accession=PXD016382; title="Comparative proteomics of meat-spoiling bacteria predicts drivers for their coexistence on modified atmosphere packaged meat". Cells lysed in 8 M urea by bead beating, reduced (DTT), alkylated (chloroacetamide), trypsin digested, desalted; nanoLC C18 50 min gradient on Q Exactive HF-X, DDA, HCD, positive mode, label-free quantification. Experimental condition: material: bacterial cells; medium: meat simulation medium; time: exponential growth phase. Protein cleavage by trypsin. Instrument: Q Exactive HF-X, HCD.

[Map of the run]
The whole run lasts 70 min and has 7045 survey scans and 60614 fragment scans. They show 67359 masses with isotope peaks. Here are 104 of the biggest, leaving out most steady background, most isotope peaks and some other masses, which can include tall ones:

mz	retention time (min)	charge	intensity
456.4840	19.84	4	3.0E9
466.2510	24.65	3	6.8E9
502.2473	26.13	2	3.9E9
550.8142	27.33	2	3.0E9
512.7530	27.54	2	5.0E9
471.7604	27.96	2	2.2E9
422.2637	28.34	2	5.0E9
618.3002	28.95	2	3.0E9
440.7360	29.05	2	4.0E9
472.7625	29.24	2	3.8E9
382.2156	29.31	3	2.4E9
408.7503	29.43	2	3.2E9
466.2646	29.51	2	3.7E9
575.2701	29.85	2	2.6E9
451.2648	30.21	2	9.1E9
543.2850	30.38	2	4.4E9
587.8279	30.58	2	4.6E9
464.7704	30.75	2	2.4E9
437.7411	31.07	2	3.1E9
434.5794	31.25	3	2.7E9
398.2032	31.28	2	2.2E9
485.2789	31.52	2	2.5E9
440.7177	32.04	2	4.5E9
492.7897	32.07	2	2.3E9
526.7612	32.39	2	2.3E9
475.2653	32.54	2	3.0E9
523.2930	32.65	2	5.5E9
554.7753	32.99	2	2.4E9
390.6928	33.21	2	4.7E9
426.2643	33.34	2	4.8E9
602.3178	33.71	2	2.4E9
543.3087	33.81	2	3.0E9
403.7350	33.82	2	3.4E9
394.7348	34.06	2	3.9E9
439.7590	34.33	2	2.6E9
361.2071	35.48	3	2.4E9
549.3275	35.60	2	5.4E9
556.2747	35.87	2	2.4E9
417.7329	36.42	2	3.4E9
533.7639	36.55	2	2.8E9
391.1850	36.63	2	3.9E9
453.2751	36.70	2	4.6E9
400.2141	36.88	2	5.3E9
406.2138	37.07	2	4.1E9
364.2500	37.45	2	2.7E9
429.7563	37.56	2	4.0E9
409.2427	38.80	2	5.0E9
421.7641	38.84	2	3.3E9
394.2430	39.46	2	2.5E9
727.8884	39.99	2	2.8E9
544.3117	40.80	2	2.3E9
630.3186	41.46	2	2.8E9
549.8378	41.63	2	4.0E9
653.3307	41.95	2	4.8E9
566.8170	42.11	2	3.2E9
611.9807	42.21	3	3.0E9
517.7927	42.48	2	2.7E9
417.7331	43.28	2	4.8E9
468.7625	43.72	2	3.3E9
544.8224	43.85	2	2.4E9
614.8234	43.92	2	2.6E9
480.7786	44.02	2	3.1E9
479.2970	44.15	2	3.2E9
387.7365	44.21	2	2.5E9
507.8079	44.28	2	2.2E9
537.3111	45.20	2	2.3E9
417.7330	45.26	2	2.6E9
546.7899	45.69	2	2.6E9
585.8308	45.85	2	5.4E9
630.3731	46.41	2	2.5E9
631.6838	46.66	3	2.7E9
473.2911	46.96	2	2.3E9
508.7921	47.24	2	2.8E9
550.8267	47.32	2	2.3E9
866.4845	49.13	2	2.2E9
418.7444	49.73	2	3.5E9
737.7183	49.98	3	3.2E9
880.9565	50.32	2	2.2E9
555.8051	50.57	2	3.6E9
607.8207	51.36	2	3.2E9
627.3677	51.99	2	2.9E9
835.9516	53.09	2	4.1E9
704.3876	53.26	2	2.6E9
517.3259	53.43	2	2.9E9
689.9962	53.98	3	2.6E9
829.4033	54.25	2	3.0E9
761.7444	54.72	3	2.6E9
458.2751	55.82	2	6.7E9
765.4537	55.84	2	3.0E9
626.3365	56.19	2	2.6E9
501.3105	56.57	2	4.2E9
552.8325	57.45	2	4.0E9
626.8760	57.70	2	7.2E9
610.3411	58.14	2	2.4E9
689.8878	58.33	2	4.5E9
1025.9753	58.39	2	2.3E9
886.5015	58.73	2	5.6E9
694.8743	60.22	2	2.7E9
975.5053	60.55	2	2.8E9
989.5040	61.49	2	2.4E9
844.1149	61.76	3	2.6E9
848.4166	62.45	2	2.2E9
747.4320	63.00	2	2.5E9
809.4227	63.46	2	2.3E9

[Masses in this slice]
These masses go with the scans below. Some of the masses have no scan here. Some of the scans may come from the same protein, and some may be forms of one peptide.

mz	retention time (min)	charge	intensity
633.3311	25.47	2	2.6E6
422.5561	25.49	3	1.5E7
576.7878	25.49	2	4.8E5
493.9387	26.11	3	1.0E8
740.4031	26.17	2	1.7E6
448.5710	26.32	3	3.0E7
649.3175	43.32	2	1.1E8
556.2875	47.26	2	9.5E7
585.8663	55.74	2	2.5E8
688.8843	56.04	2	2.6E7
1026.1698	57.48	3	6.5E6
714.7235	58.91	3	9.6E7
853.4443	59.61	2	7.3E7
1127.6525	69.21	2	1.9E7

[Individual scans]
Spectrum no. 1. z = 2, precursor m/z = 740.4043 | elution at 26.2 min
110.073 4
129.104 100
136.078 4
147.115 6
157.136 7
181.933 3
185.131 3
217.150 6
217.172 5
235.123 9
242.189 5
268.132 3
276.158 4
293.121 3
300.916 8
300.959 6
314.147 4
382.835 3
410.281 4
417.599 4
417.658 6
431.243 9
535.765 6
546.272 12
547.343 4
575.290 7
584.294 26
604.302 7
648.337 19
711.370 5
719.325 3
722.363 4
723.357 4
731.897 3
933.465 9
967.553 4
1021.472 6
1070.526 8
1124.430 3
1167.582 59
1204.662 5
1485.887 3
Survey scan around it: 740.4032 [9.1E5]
First choice: ALKPHTLDAEQEK [0.99]
From: Oligopeptidase F (pepF, A0A9Q3XUF3)
Peak annotations: imm. H 110.073 | y1-H2O 129.104 | y1 147.115 | a2 157.136 | b2 185.131 | int. PH 235.123 | int. LK 242.189 | y2 276.158 | b4 410.281 | y9^2+ 535.765 | b5 547.343 | y10-H2O^2+ 575.290 | y10^2+ 584.294 | y5 604.302 | y11^2+ 648.337 | y6 719.325 | precursor-NH3^2+ 731.897 | y8 933.465 | y9 1070.526 | y10 1167.582

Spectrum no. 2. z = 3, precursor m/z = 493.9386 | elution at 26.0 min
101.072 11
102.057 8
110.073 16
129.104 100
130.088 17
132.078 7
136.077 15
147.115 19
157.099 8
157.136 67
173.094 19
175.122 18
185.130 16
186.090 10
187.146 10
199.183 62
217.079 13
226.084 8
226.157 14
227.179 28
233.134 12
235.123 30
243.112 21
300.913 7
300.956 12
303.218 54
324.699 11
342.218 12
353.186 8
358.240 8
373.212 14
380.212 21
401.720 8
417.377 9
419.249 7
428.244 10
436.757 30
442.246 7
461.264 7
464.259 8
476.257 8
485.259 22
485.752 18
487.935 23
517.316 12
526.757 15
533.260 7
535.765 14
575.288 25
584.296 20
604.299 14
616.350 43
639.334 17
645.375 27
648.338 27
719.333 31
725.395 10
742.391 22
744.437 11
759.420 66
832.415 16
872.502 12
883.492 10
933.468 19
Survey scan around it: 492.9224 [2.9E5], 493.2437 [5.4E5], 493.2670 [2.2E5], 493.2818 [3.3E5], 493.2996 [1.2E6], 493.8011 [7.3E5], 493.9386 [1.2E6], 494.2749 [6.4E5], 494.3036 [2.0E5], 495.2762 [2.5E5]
The same neutral mass as scan 1, in a different charge state and at about the same time. Recurring here: scan 1's b2, y1, y5, y6, y8, y9^2+, y10^2+ and y11^2+.
First choice: ALKPHTLDAEQEK [0.99]
From: Oligopeptidase F (pepF, A0A9Q3XUF3)
Peak annotations: imm. Q 101.072 | imm. E 102.057 | imm. H 110.073 | y1-H2O 129.104 | y1-NH3 130.088 | y1 147.115 | a2 157.136 | b2 185.130 | b6^2+ 324.699 | precursor-H2O^3+ 487.935 | y9-H2O^2+ 526.757 | y4 533.260 | y9^2+ 535.765 | y10-H2O^2+ 575.288 | y10^2+ 584.296 | y5 604.299 | y11-H2O^2+ 639.334 | y11^2+ 648.338 | y6 719.333 | b7-NH3 744.437 | y7 832.415 | y8 933.468

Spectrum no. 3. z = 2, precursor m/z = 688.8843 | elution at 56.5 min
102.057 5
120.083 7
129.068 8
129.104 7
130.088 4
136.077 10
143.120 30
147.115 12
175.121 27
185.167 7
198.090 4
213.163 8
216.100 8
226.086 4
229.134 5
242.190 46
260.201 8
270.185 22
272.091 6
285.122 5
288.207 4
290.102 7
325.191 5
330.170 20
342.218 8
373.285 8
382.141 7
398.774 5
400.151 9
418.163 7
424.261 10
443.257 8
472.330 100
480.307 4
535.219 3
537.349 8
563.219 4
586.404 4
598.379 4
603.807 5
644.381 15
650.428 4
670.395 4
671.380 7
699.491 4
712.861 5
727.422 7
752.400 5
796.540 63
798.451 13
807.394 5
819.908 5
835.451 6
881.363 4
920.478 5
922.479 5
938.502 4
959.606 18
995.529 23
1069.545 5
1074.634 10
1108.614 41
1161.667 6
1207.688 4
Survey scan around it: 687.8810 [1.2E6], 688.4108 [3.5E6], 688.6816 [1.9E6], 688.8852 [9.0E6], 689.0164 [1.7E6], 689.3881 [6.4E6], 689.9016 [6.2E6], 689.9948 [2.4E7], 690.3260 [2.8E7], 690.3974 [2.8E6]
First choice: AGSSDYPLNVILK [0.99]
From: Oligopeptidase F (pepF, A0A9Q3XUF3)
Peak annotations: b2 129.068 | y1-H2O 129.104 | y1-NH3 130.088 | imm. Y 136.077 | y1 147.115 | b3-H2O 198.090 | b3 216.100 | y2-H2O 242.190 | y2 260.201 | int. SSD-H2O 272.091 | b4-H2O 285.122 | int. SSD 290.102 | int. PLN 325.191 | y3 373.285 | y7^2+ 398.774 | b5-H2O 400.151 | b5 418.163 | int. PLNV 424.261 | y8^2+ 480.307 | int. PLNVI 537.349 | b6-H2O 563.219 | y5 586.404 | int. PLNVIL 650.428 | y6 699.491 | y7 796.540 | y8 959.606 | y9 1074.634 | y10 1161.667

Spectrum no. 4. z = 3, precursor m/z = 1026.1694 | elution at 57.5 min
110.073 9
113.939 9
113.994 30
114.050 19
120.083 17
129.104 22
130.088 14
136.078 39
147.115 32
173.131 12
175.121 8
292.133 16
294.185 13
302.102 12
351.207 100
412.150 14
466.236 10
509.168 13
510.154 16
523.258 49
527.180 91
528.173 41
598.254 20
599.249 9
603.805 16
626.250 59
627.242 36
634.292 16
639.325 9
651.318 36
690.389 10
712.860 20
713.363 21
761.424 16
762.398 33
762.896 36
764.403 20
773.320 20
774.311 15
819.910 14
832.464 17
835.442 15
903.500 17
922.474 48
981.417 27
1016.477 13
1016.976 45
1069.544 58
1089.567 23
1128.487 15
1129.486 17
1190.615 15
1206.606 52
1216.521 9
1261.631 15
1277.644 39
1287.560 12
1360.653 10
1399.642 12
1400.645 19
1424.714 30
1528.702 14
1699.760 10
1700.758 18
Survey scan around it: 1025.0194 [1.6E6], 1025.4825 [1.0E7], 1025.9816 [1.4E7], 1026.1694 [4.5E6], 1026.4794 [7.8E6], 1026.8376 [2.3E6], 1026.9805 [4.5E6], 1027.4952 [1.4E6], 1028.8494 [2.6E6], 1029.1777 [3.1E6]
First choice: IPHFYYNYYVYQYATGEAAATTLAER at M+1 [0.85]
From: Oligopeptidase F (pepF, A0A9Q3XUF3)
Peak annotations: imm. H 110.073 | imm. F 120.083 | imm. Y 136.078 | y1 175.121 | y6 690.389 | y14^2+ 712.860 | y14^2+ iso1 713.363 | y7 761.424 | y8 832.464 | y9 903.500 | y11 1089.567 | y12 1190.615 | b10 1360.653 | y14 1424.714

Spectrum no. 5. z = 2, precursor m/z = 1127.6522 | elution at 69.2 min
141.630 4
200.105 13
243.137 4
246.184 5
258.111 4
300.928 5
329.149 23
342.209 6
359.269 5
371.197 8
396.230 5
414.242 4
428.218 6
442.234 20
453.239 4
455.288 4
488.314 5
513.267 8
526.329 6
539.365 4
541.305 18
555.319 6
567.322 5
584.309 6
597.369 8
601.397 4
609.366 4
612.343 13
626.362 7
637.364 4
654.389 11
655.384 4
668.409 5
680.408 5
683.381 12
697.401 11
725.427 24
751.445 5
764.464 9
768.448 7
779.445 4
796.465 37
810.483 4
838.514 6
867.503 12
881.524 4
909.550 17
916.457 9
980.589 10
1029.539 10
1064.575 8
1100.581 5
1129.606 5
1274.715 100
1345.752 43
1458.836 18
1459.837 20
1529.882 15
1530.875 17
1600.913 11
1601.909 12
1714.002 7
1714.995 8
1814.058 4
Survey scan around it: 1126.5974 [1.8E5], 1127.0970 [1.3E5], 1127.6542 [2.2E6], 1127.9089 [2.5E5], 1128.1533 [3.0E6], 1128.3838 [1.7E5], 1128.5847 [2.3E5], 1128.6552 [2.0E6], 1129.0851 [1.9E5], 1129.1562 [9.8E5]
First choice: AQEIVLAALAPLGQDYLEIVK [0.99]
From: Oligopeptidase F (pepF, A0A9Q3XUF3)
Peak annotations: b2 200.105 | int. EI 243.137 | y2 246.184 | int. QE 258.111 | b3 329.149 | int. EIV 342.209 | y3 359.269 | int. QEI 371.197 | int. PLGQ 396.230 | a4 414.242 | b4 442.234 | int. EIVL 455.288 | y4 488.314 | b5 541.305 | y5 601.397 | b6-NH3 637.364 | b6 654.389 | b7 725.427 | y6 764.464 | b8-NH3 779.445 | b8 796.465 | b9 909.550 | b10 980.589 | y9 1064.575 | y11 1274.715 | y12 1345.752 | y13 1458.836 | y13 iso1 1459.837 | y14 1529.882 | y14 iso1 1530.875 | y15 1600.913 | y15 iso1 1601.909 | y16 1714.002 | y16 iso1 1714.995

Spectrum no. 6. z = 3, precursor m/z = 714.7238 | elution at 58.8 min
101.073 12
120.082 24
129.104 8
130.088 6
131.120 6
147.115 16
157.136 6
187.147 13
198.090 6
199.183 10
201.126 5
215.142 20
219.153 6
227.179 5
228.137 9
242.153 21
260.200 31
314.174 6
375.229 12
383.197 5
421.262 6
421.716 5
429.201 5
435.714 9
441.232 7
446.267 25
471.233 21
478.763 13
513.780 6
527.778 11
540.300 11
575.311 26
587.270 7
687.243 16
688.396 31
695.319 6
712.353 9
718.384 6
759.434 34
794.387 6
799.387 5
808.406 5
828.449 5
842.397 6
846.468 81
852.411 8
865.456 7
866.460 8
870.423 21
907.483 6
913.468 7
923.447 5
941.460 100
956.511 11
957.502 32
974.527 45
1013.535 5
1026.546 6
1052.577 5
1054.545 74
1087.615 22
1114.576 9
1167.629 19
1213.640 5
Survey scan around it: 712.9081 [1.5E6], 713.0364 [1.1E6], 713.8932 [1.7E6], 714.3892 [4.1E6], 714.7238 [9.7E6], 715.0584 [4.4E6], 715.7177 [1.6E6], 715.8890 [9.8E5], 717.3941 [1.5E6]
First choice: FVGHVGDSAALLQSALEADLK at M+1 [0.99]
From: Oligopeptidase F (pepF, A0A9Q3XUF3)
Peak annotations: imm. Q 101.073 | imm. F 120.082 | y1-H2O 129.104 | y1-NH3 130.088 | y1 147.115 | int. LL-CO 199.183 | a2 219.153 | int. LL 227.179 | int. LQ 242.153 | y2 260.200 | int. ALE 314.174 | y3 375.229 | int. LEAD 429.201 | b9^2+ 435.714 | b4 441.232 | y4 446.267 | b10^2+ 471.233 | y9-H2O^2+ 478.763 | b11^2+ 527.778 | b5 540.300 | y5 575.311 | y6 688.396 | b7 712.353 | b15-H2O^2+ 718.384 | y7 759.434 | b8 799.387 | y8 846.468 | b9-H2O 852.411 | b9 870.423 | a10 913.468 | b10-H2O 923.447 | b10 941.460 | y9-H2O 956.511 | y9-NH3 957.502 | y9 974.527 | a11 1026.546 | b11 1054.545 | y10 1087.615 | b12 1167.629

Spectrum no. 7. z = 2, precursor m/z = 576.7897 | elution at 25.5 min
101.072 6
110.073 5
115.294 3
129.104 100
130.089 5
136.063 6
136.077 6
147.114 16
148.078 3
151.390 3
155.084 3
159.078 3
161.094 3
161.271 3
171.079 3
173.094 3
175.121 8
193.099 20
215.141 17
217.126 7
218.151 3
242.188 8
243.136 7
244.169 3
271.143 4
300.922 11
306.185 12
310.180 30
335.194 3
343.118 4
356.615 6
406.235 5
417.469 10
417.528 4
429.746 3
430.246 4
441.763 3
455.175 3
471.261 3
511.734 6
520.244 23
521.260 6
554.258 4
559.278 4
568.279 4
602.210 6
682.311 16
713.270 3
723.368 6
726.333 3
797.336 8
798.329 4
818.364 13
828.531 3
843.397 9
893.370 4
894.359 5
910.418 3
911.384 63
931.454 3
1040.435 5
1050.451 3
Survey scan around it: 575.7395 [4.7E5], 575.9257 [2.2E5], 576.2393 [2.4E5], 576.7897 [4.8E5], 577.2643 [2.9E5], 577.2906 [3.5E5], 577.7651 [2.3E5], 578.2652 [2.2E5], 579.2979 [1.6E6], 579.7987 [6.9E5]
First choice: IKNDGAEDYK [0.99]
From: Oligopeptidase F (pepF, A0A9Q3XUF3)
Peak annotations: y1-H2O 129.104 | y1-NH3 130.089 | imm. Y 136.077 | y1 147.114 | b2 242.188 | y2 310.180 | b4 471.261 | y9-NH3^2+ 511.734 | y9^2+ 520.244 | precursor-NH3^2+ 568.279 | y6 682.311 | y7 797.336 | b8 843.397 | y8-H2O 893.370 | y8-NH3 894.359 | y8 911.384

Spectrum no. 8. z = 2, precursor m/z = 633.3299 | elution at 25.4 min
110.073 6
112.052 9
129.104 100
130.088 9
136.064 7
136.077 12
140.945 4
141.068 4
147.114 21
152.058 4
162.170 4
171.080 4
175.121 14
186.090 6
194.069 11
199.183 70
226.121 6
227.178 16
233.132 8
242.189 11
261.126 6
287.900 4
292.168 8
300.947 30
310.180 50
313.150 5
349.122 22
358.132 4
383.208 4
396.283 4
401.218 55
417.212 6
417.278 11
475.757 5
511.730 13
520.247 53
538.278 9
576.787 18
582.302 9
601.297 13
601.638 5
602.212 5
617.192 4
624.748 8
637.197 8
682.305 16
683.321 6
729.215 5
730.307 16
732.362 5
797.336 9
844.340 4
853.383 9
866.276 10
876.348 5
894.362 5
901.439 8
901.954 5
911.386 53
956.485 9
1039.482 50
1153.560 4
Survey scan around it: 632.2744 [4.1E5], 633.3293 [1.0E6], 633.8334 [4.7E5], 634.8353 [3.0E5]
Relative to scan 7, the neutral mass is about 113.08 Da heavier. The two peak together, so the shorter may have broken off the longer in the ion source. Shared peaks include scan 7's y1, y2, y6, y7, y8 and y9^2+. Shifted by that mass: scan 7's b8 to 956.485 (b9 here).
First choice: IIKNDGAEDYK [0.99]
From: Oligopeptidase F (pepF, A0A9Q3XUF3)
Peak annotations: y1-H2O 129.104 | y1-NH3 130.088 | imm. Y 136.077 | y1 147.114 | a2 199.183 | b2 227.178 | int. IK 242.189 | y2-H2O 292.168 | y2 310.180 | y5^2+ 313.150 | y9-NH3^2+ 511.730 | y9^2+ 520.247 | y10^2+ 576.787 | y6 682.305 | y7 797.336 | y8-NH3 894.362 | y8 911.386 | b9 956.485 | y9 1039.482

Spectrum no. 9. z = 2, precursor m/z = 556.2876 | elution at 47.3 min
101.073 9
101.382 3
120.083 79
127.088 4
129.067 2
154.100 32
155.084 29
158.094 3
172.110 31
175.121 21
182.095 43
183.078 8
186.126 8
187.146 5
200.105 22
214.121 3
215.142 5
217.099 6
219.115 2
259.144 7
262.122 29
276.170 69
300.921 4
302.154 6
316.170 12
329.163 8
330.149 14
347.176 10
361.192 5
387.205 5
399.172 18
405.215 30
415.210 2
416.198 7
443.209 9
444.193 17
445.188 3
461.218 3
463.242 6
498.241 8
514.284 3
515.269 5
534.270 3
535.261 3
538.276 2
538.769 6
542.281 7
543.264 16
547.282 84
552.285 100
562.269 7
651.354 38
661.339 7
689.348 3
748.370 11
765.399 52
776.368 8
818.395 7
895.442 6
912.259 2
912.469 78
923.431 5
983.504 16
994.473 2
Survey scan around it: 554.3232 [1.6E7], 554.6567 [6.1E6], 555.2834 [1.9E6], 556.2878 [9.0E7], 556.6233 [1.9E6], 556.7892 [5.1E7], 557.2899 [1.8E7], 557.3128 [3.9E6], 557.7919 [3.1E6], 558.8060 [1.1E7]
First choice: QAFNVFETR [0.99]
From: a variant or close relative of Oligopeptidase F (pepF, A0A9Q3XUF3)
Peak annotations: a1 101.073 | imm. F 120.083 | y1-NH3 158.094 | a2 172.110 | y1 175.121 | b2-H2O 182.095 | b2-NH3 183.078 | int. NV-CO 186.126 | b2 200.105 | int. NV 214.121 | int. AF 219.115 | y2-NH3 259.144 | int. FN 262.122 | y2 276.170 | b3-H2O 329.163 | b3-NH3 330.149 | b3 347.176 | int. FNV 361.192 | y3-H2O 387.205 | y3 405.215 | b4-H2O 443.209 | b4-NH3 444.193 | b4 461.218 | y4-H2O 534.270 | y4-NH3 535.261 | b5-H2O 542.281 | b5-NH3 543.264 | precursor-H2O^2+ 547.282 | y4 552.285 | y5 651.354 | b6-H2O 689.348 | y6-NH3 748.370 | y6 765.399 | b7-H2O 818.395 | y7-NH3 895.442 | y7 912.469 | y8 983.504

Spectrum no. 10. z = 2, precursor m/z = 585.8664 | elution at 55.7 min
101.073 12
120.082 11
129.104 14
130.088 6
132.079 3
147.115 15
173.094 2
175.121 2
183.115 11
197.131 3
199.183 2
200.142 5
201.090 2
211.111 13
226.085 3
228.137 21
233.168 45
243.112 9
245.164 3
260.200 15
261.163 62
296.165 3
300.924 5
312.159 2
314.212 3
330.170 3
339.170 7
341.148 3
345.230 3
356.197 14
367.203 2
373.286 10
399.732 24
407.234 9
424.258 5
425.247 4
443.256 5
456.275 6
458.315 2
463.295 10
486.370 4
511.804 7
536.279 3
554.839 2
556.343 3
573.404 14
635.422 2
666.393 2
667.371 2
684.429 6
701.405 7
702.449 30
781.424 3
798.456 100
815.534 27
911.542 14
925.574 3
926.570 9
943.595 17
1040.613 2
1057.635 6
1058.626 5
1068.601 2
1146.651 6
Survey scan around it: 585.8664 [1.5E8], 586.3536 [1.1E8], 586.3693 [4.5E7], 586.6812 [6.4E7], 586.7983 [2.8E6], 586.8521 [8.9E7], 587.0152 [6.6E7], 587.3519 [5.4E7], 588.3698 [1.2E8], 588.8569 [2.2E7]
First choice: LNQLESLLIK [0.99]
From: Oligopeptidase F (pepF, A0A9Q3XUF3)
Peak annotations: imm. Q 101.073 | y1-H2O 129.104 | y1-NH3 130.088 | y1 147.115 | a2 200.142 | b2-NH3 211.111 | b2 228.137 | y2 260.200 | int. LES-H2O 312.159 | int. SLL 314.212 | int. LES 330.170 | b3-NH3 339.170 | b3 356.197 | y3 373.286 | int. LESL 443.256 | y8-H2O^2+ 463.295 | y4 486.370 | y5 573.404 | y6 702.449 | b7-NH3 781.424 | y7 815.534 | y8-NH3 926.570 | y8 943.595 | y9-NH3 1040.613 | y9 1057.635
Further peaks fit a co-eluting peptide: LFIPDQIGLR (2+), giving y1 175.121 | b2 261.163 | y3 345.230 | y4 458.315 | y6 701.405 | y7 798.456 | y8 911.542

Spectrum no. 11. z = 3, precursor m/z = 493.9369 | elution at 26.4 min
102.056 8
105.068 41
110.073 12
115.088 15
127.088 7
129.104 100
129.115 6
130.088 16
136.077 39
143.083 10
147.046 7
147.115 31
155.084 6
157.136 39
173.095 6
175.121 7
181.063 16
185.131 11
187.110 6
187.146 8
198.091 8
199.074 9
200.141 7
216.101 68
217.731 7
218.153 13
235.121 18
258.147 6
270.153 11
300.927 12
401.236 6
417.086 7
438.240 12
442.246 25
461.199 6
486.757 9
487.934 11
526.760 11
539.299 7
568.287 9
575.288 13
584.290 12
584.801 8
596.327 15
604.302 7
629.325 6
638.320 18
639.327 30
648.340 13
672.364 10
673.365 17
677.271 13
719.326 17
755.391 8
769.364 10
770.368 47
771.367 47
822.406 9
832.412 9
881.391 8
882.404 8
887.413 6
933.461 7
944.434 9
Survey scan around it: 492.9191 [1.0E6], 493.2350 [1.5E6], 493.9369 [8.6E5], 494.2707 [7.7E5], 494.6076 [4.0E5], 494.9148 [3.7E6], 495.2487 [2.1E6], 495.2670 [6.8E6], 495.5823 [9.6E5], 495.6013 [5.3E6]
The same precursor as scan 2 and at about the same time. The peaks in common include that scan's b2, y1, y5, y6, y7, y8, y10^2+ and y11^2+.
First choice: ALKPHTLDAEQEK [0.99]
From: Oligopeptidase F (pepF, A0A9Q3XUF3)
Peak annotations: imm. E 102.056 | imm. H 110.073 | y1-H2O 129.104 | y1-NH3 130.088 | y1 147.115 | a2 157.136 | b2 185.131 | y2-H2O 258.147 | precursor-H2O^3+ 487.934 | y9-H2O^2+ 526.760 | y10-H2O^2+ 575.288 | y10^2+ 584.290 | y5 604.302 | y11-H2O^2+ 639.327 | y11^2+ 648.340 | y6 719.326 | y7 832.412 | y8 933.461

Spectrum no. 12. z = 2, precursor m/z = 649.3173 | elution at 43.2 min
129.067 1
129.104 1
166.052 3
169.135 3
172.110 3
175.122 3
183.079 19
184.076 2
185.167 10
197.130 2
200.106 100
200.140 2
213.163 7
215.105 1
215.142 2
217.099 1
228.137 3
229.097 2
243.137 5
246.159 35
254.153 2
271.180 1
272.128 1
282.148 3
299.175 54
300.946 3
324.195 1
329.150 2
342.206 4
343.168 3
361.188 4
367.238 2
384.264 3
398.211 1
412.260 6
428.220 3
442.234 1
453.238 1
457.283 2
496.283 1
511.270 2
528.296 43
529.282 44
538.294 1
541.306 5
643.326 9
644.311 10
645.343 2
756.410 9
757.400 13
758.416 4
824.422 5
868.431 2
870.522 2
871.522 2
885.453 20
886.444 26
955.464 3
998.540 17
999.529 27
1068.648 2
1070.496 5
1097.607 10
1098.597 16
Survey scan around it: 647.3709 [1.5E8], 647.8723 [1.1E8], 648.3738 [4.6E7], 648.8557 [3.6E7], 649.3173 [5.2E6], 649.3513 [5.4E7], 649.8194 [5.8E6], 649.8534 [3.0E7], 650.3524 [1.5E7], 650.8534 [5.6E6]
First choice: AGVDMSQADYLK [0.90]
From: Oligopeptidase F (pepF, A0A9Q3XUF3)
Peak annotations: b2 129.067 | y1-H2O 129.104 | a3 200.140 | b3 228.137 | b4 343.168 | y4 538.294 | y7 824.422 | y8 955.464 | y9 1070.496
Further peaks fit a co-eluting peptide: AQVIEIDPANAR (2+), giving y1 175.122 | b2 200.106 | y2 246.159 | b3 299.175 | b4 412.260 | y5 528.296 | b5 541.306 | y6 643.326 | y7 756.410 | y8 885.453 | y9 998.540 | y10 1097.607

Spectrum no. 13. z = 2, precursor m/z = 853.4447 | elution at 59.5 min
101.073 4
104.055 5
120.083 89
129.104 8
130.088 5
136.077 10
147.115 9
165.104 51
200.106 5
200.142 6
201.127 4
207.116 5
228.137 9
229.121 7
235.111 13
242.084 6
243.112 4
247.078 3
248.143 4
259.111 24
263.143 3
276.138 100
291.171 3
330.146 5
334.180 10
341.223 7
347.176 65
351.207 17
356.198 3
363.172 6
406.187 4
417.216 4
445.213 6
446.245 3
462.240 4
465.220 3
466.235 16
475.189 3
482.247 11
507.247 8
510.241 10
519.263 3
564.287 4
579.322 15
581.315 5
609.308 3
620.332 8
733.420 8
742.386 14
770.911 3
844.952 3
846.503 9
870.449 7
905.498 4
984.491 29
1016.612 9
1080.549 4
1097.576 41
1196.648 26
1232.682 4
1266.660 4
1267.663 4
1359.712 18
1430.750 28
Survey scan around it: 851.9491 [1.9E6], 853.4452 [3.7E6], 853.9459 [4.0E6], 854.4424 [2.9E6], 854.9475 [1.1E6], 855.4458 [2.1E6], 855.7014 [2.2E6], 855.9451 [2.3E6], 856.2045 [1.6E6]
First choice: FQAYVLNQYLDGFK [0.99]
From: Oligopeptidase F (pepF, A0A9Q3XUF3)
Peak annotations: imm. Q 101.073 | imm. F 120.083 | y1-H2O 129.104 | y1-NH3 130.088 | imm. Y 136.077 | y1 147.115 | int. QA 200.106 | int. LN-CO 200.142 | int. LD-CO 201.127 | int. AY-CO 207.116 | int. LN 228.137 | int. LD 229.121 | int. AY 235.111 | int. NQ 243.112 | a2 248.143 | b2-NH3 259.111 | int. YV 263.143 | b2 276.138 | b3-NH3 330.146 | y3-NH3 334.180 | b3 347.176 | y3 351.207 | int. LNQ 356.198 | int. QAY 363.172 | int. QAYV 462.240 | y4 466.235 | a4 482.247 | b4 510.241 | int. LNQY 519.263 | y5 579.322 | a5 581.315 | b5 609.308 | y6 742.386 | y7 870.449 | y8 984.491 | y9-NH3 1080.549 | y9 1097.576 | y10 1196.648 | y11 1359.712 | y12 1430.750

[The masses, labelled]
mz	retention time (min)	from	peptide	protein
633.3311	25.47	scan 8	IIKNDGAEDYK	pepF
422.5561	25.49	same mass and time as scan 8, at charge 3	IIKNDGAEDYK	pepF
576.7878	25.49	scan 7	IKNDGAEDYK	pepF
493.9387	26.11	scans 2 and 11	ALKPHTLDAEQEK	pepF
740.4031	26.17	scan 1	ALKPHTLDAEQEK	pepF
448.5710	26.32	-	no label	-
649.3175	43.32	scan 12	AGVDMSQADYLK	pepF
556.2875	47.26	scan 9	QAFNVFETR	a variant or close relative of pepF
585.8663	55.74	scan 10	LNQLESLLIK	pepF
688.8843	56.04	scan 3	AGSSDYPLNVILK	pepF
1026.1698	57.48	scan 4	IPHFYYNYYVYQYATGEAAATTLAER at M+1	pepF
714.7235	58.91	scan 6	FVGHVGDSAALLQSALEADLK at M+1	pepF
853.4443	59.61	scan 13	FQAYVLNQYLDGFK	pepF
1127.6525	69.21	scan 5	AQEIVLAALAPLGQDYLEIVK	pepF

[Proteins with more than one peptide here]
- Scans 1, 2, 3, 4, 5, 6, 7, 8, 9, 10, 11, 12 and 13: 11 peptides of Oligopeptidase F (pepF, A0A9Q3XUF3) or of its close relatives.